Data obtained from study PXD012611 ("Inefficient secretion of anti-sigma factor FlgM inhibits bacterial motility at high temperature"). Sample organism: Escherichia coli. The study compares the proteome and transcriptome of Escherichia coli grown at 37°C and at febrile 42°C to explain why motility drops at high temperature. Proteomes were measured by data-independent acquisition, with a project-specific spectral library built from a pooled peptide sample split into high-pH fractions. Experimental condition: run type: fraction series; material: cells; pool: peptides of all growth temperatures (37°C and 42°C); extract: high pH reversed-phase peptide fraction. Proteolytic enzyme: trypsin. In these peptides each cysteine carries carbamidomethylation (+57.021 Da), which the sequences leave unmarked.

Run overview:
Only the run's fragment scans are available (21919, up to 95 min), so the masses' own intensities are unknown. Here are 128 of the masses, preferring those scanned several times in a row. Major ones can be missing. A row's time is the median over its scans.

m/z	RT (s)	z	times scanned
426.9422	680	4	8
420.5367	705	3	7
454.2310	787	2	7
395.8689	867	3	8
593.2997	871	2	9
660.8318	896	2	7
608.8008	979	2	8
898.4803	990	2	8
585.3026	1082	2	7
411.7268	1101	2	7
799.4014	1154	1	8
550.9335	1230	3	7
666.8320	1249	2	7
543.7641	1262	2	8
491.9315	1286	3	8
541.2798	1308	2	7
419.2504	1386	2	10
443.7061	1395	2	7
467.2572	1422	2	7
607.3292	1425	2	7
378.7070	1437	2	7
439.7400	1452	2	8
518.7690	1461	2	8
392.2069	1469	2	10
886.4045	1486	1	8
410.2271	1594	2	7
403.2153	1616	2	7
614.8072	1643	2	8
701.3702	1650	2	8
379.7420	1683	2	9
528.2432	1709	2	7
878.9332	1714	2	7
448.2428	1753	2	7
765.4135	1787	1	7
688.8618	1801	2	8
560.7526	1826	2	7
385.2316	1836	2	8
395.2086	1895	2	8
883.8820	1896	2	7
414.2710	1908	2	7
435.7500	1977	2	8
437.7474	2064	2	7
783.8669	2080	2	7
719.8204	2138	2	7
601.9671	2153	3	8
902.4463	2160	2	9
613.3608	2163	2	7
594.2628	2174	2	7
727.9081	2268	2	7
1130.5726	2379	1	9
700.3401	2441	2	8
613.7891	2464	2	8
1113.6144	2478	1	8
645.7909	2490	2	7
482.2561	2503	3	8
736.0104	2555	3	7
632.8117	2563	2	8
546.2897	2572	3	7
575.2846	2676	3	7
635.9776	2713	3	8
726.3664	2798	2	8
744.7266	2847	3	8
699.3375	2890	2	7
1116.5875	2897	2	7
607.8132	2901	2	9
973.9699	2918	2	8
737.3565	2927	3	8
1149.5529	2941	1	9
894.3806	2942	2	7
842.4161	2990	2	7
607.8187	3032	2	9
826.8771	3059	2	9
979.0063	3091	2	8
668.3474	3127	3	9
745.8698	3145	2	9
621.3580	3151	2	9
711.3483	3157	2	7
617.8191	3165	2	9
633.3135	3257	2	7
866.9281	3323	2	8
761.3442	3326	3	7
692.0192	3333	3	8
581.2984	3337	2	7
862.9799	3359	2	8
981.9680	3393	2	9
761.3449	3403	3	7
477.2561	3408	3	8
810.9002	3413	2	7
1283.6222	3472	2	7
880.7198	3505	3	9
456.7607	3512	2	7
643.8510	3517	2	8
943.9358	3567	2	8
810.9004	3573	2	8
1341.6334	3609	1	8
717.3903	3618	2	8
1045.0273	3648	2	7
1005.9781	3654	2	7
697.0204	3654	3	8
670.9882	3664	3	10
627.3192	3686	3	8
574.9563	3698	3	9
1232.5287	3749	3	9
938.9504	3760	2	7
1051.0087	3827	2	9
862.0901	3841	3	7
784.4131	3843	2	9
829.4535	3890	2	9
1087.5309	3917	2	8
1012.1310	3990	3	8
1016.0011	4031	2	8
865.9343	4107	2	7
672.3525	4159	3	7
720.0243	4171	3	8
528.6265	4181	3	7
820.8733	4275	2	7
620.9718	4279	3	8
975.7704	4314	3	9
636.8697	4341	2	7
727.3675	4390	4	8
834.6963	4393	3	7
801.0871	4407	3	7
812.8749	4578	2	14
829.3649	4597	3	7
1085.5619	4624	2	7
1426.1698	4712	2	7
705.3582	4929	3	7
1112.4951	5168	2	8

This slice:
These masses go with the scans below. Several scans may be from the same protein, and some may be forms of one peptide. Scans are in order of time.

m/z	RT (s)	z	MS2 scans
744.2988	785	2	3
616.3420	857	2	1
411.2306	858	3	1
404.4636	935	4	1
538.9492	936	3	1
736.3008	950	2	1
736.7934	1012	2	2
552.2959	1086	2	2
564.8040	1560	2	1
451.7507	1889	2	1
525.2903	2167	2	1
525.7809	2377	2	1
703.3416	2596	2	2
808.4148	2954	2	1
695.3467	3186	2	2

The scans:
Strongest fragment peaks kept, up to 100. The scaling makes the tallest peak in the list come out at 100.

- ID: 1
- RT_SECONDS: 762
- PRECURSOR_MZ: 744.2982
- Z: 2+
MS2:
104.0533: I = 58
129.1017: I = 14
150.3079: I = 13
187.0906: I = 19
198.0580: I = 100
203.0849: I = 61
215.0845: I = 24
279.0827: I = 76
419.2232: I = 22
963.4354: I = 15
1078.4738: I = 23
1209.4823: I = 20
Peptide matches: {"M(ox)MMDSSNQQSNAK": "toss-up, 50%", "MM(ox)MDSSNQQSNAK": "long shot, 35%"}
The peaks do not settle the modification site.
From: Methyl-accepting chemotaxis protein II (tar, P07017)
Peaks accounted for (top candidate):
419.22 → y4
963.44 → y9
1078.47 → y10 +D
279.08 → b2 +M(ox)M
129.10 → y1-18
215.08 → b2-64
104.05 → M immonium

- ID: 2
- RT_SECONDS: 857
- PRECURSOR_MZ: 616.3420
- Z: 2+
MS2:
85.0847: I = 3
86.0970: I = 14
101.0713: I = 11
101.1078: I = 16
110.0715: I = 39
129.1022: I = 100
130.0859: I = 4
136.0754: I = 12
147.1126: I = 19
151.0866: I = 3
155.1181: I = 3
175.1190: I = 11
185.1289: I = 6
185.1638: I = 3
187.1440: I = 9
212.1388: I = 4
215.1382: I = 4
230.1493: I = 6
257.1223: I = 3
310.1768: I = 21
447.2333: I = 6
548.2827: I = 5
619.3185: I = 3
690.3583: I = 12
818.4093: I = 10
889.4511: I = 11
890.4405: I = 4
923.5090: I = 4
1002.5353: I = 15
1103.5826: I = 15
Peptide matches: {"KTLAQAATHYK": "near certain, 99%"}
From: Methyl-accepting chemotaxis protein II (tar, P07017)
Peaks accounted for:
147.11 → y1 +K
310.18 → y2 +Y
447.23 → y3 +H
548.28 → y4 +T
619.32 → y5 +A
690.36 → y6 +A
818.41 → y7 +Q
889.45 → y8 +A
1002.54 → y9 +L
1103.58 → y10 +T
230.15 → b2 +KT
129.10 → y1-18
130.09 → y1-17
212.14 → b2-18
101.11 → a1
185.13 → internal LA
187.14 → internal TL-28
215.14 → internal TL
86.10 → L/I immonium
101.07 → Q immonium
110.07 → H immonium
136.08 → Y immonium

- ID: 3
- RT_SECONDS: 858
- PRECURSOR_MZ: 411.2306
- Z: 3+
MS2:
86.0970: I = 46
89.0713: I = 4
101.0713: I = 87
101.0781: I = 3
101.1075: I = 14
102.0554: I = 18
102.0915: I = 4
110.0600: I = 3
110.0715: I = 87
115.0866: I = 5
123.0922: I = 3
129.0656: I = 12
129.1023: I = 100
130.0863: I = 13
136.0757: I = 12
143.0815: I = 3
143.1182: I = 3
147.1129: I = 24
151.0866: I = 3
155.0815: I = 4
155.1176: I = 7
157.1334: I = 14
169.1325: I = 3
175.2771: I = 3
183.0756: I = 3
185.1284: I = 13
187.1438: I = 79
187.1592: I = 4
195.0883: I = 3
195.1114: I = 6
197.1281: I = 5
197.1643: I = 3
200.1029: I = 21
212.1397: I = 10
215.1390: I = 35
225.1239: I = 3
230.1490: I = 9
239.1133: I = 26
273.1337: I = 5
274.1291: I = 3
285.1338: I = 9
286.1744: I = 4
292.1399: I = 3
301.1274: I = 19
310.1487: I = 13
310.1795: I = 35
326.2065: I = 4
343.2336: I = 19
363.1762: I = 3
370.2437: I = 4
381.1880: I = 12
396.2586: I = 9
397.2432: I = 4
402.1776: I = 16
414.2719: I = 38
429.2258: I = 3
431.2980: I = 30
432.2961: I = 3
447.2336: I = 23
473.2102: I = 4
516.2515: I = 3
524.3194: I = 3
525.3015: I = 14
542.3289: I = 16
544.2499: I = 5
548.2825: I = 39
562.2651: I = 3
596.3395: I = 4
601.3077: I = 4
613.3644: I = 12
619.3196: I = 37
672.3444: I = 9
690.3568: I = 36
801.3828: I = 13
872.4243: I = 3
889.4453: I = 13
The same neutral mass as scan 2, in a different charge state and at about the same time. The peaks in common include scan 2's b2, y1, y2, y3, y4, y5, y6 and y8.
Peptide matches: {"KTLAQAATHYK": "near certain, 99%"}
From: Methyl-accepting chemotaxis protein II (tar, P07017)
Peaks accounted for:
147.11 → y1 +K
310.18 → y2 +Y
447.23 → y3 +H
548.28 → y4 +T
619.32 → y5 +A
690.36 → y6 +A
889.45 → y8 +AQ
230.15 → b2 +KT
343.23 → b3 +L
414.27 → b4 +A
542.33 → b5 +Q
613.36 → b6 +A
129.10 → y1-18
130.09 → y1-17
429.23 → y3-18
601.31 → y5-18
672.34 → y6-18
801.38 → y7-17
872.42 → y8-17
212.14 → b2-18
326.21 → b3-17
396.26 → b4-18
397.24 → b4-17
524.32 → b5-18
525.30 → b5-17
596.34 → b6-17
101.11 → a1
115.09 → internal AA-28
143.08 → internal AA
157.13 → internal LA-28
185.13 → internal LA
187.14 → internal TL-28
197.13 → internal TL-18
200.10 → internal AQ
215.14 → internal TL
239.11 → internal TH
273.13 → internal HY-28
286.17 → internal TLA
292.14 → internal ATH-18
301.13 → internal HY
310.15 → internal ATH
381.19 → internal AATH
402.18 → internal THY
473.21 → internal ATHY
86.10 → L/I immonium
101.07 → Q immonium
110.07 → H immonium
136.08 → Y immonium

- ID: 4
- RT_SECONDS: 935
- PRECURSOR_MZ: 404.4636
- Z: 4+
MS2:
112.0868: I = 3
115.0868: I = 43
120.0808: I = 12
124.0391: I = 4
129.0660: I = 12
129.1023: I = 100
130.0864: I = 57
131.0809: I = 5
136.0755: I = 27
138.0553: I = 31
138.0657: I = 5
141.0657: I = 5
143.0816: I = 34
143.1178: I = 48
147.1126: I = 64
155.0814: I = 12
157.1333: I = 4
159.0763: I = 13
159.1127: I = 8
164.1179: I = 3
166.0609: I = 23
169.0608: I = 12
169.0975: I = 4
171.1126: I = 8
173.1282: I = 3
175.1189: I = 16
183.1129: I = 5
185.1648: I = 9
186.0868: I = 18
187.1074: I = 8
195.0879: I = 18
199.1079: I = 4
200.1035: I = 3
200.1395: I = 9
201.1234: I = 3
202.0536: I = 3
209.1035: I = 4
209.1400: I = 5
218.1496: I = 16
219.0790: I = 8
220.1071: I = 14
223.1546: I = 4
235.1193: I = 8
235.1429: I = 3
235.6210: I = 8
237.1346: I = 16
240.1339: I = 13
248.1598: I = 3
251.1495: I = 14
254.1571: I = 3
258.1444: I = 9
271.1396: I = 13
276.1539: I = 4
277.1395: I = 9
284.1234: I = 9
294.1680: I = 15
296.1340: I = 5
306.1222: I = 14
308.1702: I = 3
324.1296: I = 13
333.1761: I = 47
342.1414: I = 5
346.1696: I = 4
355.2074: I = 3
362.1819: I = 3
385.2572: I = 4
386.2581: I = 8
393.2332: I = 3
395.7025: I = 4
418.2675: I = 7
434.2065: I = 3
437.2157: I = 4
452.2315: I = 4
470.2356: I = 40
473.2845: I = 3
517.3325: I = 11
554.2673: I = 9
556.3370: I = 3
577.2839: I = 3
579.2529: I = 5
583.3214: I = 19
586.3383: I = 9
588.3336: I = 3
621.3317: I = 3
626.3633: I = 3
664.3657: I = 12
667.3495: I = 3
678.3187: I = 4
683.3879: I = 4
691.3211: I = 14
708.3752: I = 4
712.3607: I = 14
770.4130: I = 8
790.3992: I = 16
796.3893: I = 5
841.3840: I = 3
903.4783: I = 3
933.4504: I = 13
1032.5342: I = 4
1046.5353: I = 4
Peptide matches: {"VHRPEGNLEIHGEK": "near certain, 99%"}
From: Probable pyridine nucleotide-disulfide oxidoreductase RclA (rclA, P77212)
Peaks accounted for:
147.11 → y1 +K
276.15 → y2 +E
333.18 → y3 +G
470.24 → y4 +H
235.62 → y4^2
583.32 → y5 +I
712.36 → y6 +E
237.13 → b2 +VH
393.23 → b3 +R
790.40 → b7
395.70 → b7^2
903.48 → b8 +L
129.10 → y1-18
130.09 → y1-17
258.14 → y2-18
209.14 → a2
284.12 → internal PEG
306.12 → internal HGE-18
308.17 → internal IHG
324.13 → internal HGE
437.22 → internal EIHG
112.09 → R-17 immonium

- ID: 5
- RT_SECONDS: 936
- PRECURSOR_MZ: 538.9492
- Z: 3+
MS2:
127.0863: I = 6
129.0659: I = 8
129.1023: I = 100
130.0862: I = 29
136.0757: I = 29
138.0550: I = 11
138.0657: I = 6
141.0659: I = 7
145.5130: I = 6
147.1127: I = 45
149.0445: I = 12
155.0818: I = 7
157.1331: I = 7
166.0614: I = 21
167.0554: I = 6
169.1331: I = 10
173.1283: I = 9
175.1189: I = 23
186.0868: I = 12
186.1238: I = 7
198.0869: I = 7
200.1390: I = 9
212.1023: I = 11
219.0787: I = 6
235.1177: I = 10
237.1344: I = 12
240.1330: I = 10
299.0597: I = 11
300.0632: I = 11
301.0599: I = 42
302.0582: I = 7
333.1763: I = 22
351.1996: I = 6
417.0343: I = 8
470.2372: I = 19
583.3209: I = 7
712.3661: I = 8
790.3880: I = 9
Same neutral mass as scan 4, in a different charge state and at about the same time. The peaks in common include scan 4's b2, b7, y1, y3, y4, y5 and y6.
Peptide matches: {"VHRPEGNLEIHGEK": "near certain, 99%"}
From: Probable pyridine nucleotide-disulfide oxidoreductase RclA (rclA, P77212)
Peaks accounted for:
147.11 → y1 +K
333.18 → y3 +GE
470.24 → y4 +H
583.32 → y5 +I
712.37 → y6 +E
237.13 → b2 +VH
790.39 → b7
129.10 → y1-18
130.09 → y1-17

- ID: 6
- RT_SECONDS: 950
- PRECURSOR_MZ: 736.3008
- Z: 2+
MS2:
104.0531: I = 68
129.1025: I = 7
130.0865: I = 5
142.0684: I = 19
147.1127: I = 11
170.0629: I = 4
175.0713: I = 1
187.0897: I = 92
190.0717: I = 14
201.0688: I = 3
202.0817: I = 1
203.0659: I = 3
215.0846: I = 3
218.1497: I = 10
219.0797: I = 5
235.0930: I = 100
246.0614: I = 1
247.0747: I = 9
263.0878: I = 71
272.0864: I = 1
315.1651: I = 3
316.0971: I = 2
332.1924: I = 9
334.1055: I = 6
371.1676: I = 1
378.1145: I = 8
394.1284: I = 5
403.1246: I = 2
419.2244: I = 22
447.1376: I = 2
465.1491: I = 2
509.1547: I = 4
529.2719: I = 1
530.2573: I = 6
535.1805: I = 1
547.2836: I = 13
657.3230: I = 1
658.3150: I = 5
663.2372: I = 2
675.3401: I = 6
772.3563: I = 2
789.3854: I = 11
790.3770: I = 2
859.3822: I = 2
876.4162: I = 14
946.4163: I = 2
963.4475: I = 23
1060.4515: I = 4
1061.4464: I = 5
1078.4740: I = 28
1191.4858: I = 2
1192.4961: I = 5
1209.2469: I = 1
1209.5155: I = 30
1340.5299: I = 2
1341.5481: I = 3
Peptide matches: {"MMMDSSNQQSNAK": "near certain, 99%"}
From: Methyl-accepting chemotaxis protein II (tar, P07017)
Peaks accounted for:
147.11 → y1 +K
218.15 → y2 +A
332.19 → y3 +N
419.22 → y4 +S
547.28 → y5 +Q
675.34 → y6 +Q
789.39 → y7 +N
876.42 → y8 +S
963.45 → y9 +S
1078.47 → y10 +D
1209.52 → y11 +M
263.09 → b2 +MM
394.13 → b3 +M
509.15 → b4 +D
129.10 → y1-18
130.09 → y1-17
315.17 → y3-17
529.27 → y5-18
530.26 → y5-17
658.32 → y6-17
772.36 → y7-17
859.38 → y8-17
946.42 → y9-17
1061.45 → y10-17
1192.50 → y11-17
235.09 → a2
175.07 → internal SS
202.08 → internal SN
203.07 → internal DS
219.08 → internal MD-28
247.07 → internal MD
316.10 → internal MDS-18
334.11 → internal MDS
371.17 → internal NQQ
378.11 → internal MMD
465.15 → internal MMDS
104.05 → M immonium

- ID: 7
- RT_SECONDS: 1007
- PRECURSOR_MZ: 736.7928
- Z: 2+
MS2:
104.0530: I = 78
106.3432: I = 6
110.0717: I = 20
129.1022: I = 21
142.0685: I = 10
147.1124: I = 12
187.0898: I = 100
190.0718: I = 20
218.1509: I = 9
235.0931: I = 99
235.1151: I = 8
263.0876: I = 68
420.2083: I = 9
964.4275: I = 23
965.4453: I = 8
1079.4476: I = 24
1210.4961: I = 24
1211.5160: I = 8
Against scan 6, this peptide measures about 0.98 Da heavier. Shared peaks include that scan's b2, y1 and y2. Shifted by that mass: that scan's y4 to 420.21, y9 to 964.43, y10 to 1079.45, y11 to 1210.50.
Peptide matches: {"MMMDSSNQQSN(deam)AK": "very likely, 90%"}
From: Methyl-accepting chemotaxis protein II (tar, P07017)
Peaks accounted for:
147.11 → y1 +K
218.15 → y2 +A
420.21 → y4 +SN(deam)
964.43 → y9
1079.45 → y10 +D
1210.50 → y11 +M
263.09 → b2 +MM
129.10 → y1-18
235.09 → a2
104.05 → M immonium

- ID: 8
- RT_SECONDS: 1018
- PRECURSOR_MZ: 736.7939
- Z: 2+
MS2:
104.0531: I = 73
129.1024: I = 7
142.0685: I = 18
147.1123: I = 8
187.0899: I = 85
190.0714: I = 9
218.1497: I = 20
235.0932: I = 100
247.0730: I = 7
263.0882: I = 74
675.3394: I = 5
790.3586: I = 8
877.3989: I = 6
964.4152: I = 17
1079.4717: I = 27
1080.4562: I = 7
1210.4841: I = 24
The same precursor as scan 7 and at about the same time. A modification may sit on another residue here, which would move the fragments between the two sites. Shared peaks include scan 7's b2, y1, y2, y9, y10 and y11.
Peptide matches: {"MMMDSSN(deam)QQSNAK": "likely, 80%", "MMMDSSNQQSN(deam)AK": "long shot, 15%"}
The peaks do not settle the modification site.
From: Methyl-accepting chemotaxis protein II (tar, P07017)
Peaks accounted for (top candidate):
147.11 → y1 +K
218.15 → y2 +A
675.34 → y6
790.36 → y7 +N(deam)
877.40 → y8 +S
964.42 → y9 +S
1079.47 → y10 +D
1210.48 → y11 +M
263.09 → b2 +MM
129.10 → y1-18
235.09 → a2
247.07 → internal MD
104.05 → M immonium

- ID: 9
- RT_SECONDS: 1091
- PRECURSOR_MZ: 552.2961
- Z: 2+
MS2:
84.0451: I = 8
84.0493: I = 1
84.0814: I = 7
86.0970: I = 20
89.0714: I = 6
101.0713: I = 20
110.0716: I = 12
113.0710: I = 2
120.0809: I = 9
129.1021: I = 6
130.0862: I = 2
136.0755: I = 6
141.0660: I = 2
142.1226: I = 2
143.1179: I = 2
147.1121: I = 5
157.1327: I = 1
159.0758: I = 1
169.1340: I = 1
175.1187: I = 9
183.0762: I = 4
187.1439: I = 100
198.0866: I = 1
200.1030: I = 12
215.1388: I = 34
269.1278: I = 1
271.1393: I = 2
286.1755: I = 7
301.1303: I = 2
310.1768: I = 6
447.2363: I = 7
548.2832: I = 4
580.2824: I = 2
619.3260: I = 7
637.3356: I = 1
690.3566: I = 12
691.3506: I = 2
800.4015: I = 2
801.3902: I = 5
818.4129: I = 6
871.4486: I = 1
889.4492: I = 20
Against scan 2, this peptide measures about 128.09 Da lighter. The peaks in common include that scan's y1, y2, y3, y4, y5, y6, y7 and y8.
Peptide matches: {"TLAQAATHYK": "near certain, 99%"}
From: Methyl-accepting chemotaxis protein II (tar, P07017)
Peaks accounted for:
147.11 → y1 +K
310.18 → y2 +Y
447.24 → y3 +H
548.28 → y4 +T
619.33 → y5 +A
690.36 → y6 +A
818.41 → y7 +Q
889.45 → y8 +A
215.14 → b2 +TL
286.18 → b3 +A
129.10 → y1-18
130.09 → y1-17
800.40 → y7-18
801.39 → y7-17
871.45 → y8-18
187.14 → a2
200.10 → internal AQ
271.14 → internal AQA
301.13 → internal HY
84.05 → Q-17 immonium
84.08 → K-17 immonium
86.10 → L/I immonium
101.07 → Q immonium
110.07 → H immonium
136.08 → Y immonium

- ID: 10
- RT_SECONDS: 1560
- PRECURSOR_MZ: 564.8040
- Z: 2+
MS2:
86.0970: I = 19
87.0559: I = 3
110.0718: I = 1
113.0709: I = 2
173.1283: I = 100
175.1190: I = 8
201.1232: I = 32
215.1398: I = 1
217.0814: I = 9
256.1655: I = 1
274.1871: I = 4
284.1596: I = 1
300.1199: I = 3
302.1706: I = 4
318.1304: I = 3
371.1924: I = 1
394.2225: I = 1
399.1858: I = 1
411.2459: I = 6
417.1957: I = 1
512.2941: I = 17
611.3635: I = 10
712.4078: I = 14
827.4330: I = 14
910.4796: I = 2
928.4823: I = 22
Peptide matches: {"SLTDTVTHVR": "near certain, 99%"}
From: Methyl-accepting chemotaxis protein II (tar, P07017)
Peaks accounted for:
175.12 → y1 +R
274.19 → y2 +V
411.25 → y3 +H
512.29 → y4 +T
611.36 → y5 +V
712.41 → y6 +T
827.43 → y7 +D
928.48 → y8 +T
201.12 → b2 +SL
302.17 → b3 +T
417.20 → b4 +D
394.22 → y3-17
910.48 → y8-18
284.16 → b3-18
399.19 → b4-18
173.13 → a2
215.14 → internal LT
217.08 → internal TD
300.12 → internal TDT-18
318.13 → internal TDT
86.10 → L/I immonium
110.07 → H immonium

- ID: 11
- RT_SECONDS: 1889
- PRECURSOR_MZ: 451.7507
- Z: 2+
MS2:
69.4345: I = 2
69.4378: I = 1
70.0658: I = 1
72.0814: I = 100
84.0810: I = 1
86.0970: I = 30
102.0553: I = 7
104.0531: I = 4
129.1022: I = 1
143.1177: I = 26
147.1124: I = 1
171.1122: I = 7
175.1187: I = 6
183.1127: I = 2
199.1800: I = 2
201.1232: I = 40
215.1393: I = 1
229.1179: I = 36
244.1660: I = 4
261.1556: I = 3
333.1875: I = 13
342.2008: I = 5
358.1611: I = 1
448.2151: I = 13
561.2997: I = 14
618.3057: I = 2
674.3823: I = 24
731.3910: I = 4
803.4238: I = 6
Peptide matches: {"VELLDSAR": "near certain, 99%"}
From: Methyl-accepting chemotaxis protein II (tar, P07017)
Peaks accounted for:
175.12 → y1 +R
333.19 → y3 +SA
448.22 → y4 +D
561.30 → y5 +L
674.38 → y6 +L
803.42 → y7 +E
229.12 → b2 +VE
342.20 → b3 +L
201.12 → a2
72.08 → V immonium
86.10 → L/I immonium
102.06 → E immonium

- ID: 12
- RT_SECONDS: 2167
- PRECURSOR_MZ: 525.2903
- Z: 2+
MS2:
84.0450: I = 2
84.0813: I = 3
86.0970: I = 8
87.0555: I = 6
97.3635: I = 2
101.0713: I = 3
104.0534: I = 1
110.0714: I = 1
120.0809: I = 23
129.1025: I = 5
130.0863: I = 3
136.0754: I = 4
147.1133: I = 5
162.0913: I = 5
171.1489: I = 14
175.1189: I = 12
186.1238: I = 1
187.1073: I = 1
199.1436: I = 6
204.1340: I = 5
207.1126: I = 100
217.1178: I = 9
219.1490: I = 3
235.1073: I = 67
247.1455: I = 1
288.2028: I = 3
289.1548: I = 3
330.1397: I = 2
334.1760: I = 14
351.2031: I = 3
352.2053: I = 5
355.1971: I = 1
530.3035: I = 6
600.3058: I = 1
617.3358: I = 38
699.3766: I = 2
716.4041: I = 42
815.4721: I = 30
Peptide matches: {"SFVVSNQLR": "near certain, 99%"}
From: Methyl-accepting chemotaxis protein II (tar, P07017)
Peaks accounted for:
175.12 → y1 +R
288.20 → y2 +L
530.30 → y4 +NQ
617.34 → y5 +S
716.40 → y6 +V
815.47 → y7 +V
235.11 → b2 +SF
334.18 → b3 +V
600.31 → y5-17
699.38 → y6-17
207.11 → a2
171.15 → internal VV-28
187.11 → internal VS
199.14 → internal VV
219.15 → internal FV-28
247.15 → internal FV
330.14 → internal SNQ
84.05 → Q-17 immonium
86.10 → L/I immonium
87.06 → N immonium
101.07 → Q immonium
120.08 → F immonium

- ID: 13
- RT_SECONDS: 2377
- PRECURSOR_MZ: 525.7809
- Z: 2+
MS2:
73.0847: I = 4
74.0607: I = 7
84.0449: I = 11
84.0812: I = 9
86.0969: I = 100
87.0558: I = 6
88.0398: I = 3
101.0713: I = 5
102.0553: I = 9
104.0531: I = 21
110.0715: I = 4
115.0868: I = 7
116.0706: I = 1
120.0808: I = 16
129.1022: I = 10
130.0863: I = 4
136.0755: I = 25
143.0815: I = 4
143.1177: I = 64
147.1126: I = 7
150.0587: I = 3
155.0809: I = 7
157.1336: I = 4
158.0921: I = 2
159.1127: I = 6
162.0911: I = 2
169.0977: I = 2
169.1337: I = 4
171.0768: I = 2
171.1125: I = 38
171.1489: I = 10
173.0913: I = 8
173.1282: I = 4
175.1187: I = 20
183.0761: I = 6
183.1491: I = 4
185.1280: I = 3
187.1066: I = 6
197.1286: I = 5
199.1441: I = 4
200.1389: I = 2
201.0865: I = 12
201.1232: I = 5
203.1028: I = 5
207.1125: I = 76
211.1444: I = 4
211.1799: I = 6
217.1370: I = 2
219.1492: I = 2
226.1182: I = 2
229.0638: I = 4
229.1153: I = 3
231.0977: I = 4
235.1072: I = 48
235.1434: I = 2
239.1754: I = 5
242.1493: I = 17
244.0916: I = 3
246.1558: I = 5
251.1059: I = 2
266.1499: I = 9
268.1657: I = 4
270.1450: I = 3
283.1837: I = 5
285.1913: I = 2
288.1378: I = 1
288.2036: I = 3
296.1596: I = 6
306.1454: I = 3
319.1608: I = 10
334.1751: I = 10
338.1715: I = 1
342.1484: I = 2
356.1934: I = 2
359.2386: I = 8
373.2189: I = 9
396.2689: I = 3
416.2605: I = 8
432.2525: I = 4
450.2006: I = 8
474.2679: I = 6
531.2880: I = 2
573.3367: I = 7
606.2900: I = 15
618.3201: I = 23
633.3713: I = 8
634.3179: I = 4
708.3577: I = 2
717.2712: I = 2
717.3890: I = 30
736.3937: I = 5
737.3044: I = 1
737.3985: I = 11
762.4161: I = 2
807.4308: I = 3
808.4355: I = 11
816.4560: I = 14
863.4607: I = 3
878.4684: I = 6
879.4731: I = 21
Relative to scan 12, this peptide measures about 0.98 Da heavier. Recurring here: that scan's b2, b3, y1 and y2. Shifted by that mass: scan 12's y4 to 531.29, y5 to 618.32, y6 to 717.39, y7 to 816.46.
Peptide matches: {"SFVVSN(deam)QLR": "near certain, 98%"}
From: Methyl-accepting chemotaxis protein II (tar, P07017)
Peaks accounted for:
175.12 → y1 +R
288.20 → y2 +L
416.26 → y3 +Q
531.29 → y4 +N(deam)
266.15 → y4^2
618.32 → y5 +S
717.39 → y6 +V
816.46 → y7 +V
235.11 → b2 +SF
334.18 → b3 +V
158.09 → y1-17
207.11 → a2
84.04 → Q-17 immonium
86.10 → L/I immonium
101.07 → Q immonium
120.08 → F immonium

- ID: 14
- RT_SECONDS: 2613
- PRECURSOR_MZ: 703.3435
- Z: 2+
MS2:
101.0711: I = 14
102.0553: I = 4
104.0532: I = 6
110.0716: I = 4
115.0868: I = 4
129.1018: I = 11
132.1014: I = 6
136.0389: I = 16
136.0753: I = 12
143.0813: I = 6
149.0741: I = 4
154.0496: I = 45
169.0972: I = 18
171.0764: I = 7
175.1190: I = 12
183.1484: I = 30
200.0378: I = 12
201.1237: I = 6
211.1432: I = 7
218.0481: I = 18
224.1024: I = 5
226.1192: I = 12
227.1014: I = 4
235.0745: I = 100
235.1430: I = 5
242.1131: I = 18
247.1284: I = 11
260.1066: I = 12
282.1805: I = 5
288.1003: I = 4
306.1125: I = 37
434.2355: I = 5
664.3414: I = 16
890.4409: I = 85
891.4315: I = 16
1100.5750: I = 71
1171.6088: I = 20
Peptide matches: {"SM(ox)APLPEMVATSR": "near certain, 99%"}
From: Methyl-accepting chemotaxis protein II (tar, P07017)
Peaks accounted for:
175.12 → y1 +R
434.24 → y4 +ATS
664.34 → y6 +MV
890.44 → y8 +PE
1100.58 → y10 +PL
1171.61 → y11 +A
235.07 → b2 +SM(ox)
306.11 → b3 +A
171.08 → b2-64
242.11 → b3-64
288.10 → b3-18
169.10 → internal AP
183.15 → internal PL-28
211.14 → internal PL
227.10 → internal PE
282.18 → internal APL
102.06 → E immonium
104.05 → M immonium

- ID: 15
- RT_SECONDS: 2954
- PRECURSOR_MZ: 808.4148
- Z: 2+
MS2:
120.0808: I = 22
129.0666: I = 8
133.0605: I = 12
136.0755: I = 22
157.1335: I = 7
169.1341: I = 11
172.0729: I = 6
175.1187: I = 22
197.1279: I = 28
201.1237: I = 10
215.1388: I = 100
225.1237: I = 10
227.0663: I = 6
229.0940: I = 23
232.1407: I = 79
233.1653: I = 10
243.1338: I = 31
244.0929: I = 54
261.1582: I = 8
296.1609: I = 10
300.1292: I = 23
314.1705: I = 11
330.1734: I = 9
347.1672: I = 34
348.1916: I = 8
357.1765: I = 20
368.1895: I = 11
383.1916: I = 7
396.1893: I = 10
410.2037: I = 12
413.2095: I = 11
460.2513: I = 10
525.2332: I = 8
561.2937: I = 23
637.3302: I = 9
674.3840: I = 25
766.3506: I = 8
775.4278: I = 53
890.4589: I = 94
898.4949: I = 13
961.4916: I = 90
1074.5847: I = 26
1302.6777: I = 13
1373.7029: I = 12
Peptide matches: {"EIAGGNLAN(deam)TLTIDGR": "near certain, 99%"}
From: Methyl-accepting chemotaxis protein II (tar, P07017)
Peaks accounted for:
175.12 → y1 +R
232.14 → y2 +G
347.17 → y3 +D
460.25 → y4 +I
561.29 → y5 +T
674.38 → y6 +L
775.43 → y7 +T
890.46 → y8 +N(deam)
961.49 → y9 +A
1074.58 → y10 +L
1302.68 → y13 +GGN
1373.70 → y14 +A
243.13 → b2 +EI
314.17 → b3 +A
225.12 → b2-18
296.16 → b3-18
410.20 → b5-18
525.23 → b6-17
637.33 → b7-18
215.14 → a2
129.07 → internal AG
172.07 → internal GN
229.09 → internal GGN
300.13 → internal AGGN

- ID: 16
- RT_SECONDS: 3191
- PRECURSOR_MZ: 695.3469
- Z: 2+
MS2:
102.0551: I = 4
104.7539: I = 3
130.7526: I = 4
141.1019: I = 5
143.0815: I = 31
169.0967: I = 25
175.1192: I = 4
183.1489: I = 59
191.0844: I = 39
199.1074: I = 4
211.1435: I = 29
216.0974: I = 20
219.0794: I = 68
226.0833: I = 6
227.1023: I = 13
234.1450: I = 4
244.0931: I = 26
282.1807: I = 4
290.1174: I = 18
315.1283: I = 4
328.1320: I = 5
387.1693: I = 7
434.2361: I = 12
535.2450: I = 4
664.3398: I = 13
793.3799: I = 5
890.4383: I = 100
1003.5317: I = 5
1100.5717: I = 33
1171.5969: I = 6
Relative to scan 14, this peptide measures about 15.99 Da lighter. The peaks in common include that scan's y1, y4, y6, y8, y10 and y11. Moved by the same mass: scan 14's b2 to 219.08, b3 to 290.12.
Peptide matches: {"SMAPLPEMVATSR": "near certain, 99%"}
From: Methyl-accepting chemotaxis protein II (tar, P07017)
Peaks accounted for:
175.12 → y1 +R
434.24 → y4 +ATS
664.34 → y6 +MV
793.38 → y7 +E
890.44 → y8 +P
1003.53 → y9 +L
1100.57 → y10 +P
1171.60 → y11 +A
219.08 → b2 +SM
290.12 → b3 +A
387.17 → b4 +P
191.08 → a2
141.10 → internal AP-28
169.10 → internal AP
183.15 → internal PL-28
199.11 → internal PE-28
211.14 → internal PL
227.10 → internal PE
282.18 → internal APL
102.06 → E immonium

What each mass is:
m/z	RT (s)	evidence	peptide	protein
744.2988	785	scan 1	M(ox)MMDSSNQQSNAK (site uncertain)	tar
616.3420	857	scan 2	KTLAQAATHYK	tar
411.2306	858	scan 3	KTLAQAATHYK	tar
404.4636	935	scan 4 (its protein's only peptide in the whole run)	VHRPEGNLEIHGEK	rclA (rests on one peptide)
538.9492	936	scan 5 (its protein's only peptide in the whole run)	VHRPEGNLEIHGEK	rclA (rests on one peptide)
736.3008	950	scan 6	MMMDSSNQQSNAK	tar
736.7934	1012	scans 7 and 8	MMMDSSNQQSN(deam)AK	tar
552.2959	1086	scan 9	TLAQAATHYK	tar
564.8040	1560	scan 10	SLTDTVTHVR	tar
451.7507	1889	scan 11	VELLDSAR	tar
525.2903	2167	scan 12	SFVVSNQLR	tar
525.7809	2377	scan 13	SFVVSN(deam)QLR	tar
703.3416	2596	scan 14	SM(ox)APLPEMVATSR	tar
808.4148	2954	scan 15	EIAGGNLAN(deam)TLTIDGR	tar
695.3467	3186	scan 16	SMAPLPEMVATSR	tar

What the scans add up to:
- Scans 1, 2, 3, 6, 7, 8, 9, 10, 11, 12, 13, 14, 15 and 16: 8 peptides of Methyl-accepting chemotaxis protein II (tar, P07017). These scans cover residues 39-47, 74-105, 109-121, 229-244 and 260-269 of its 553 residues.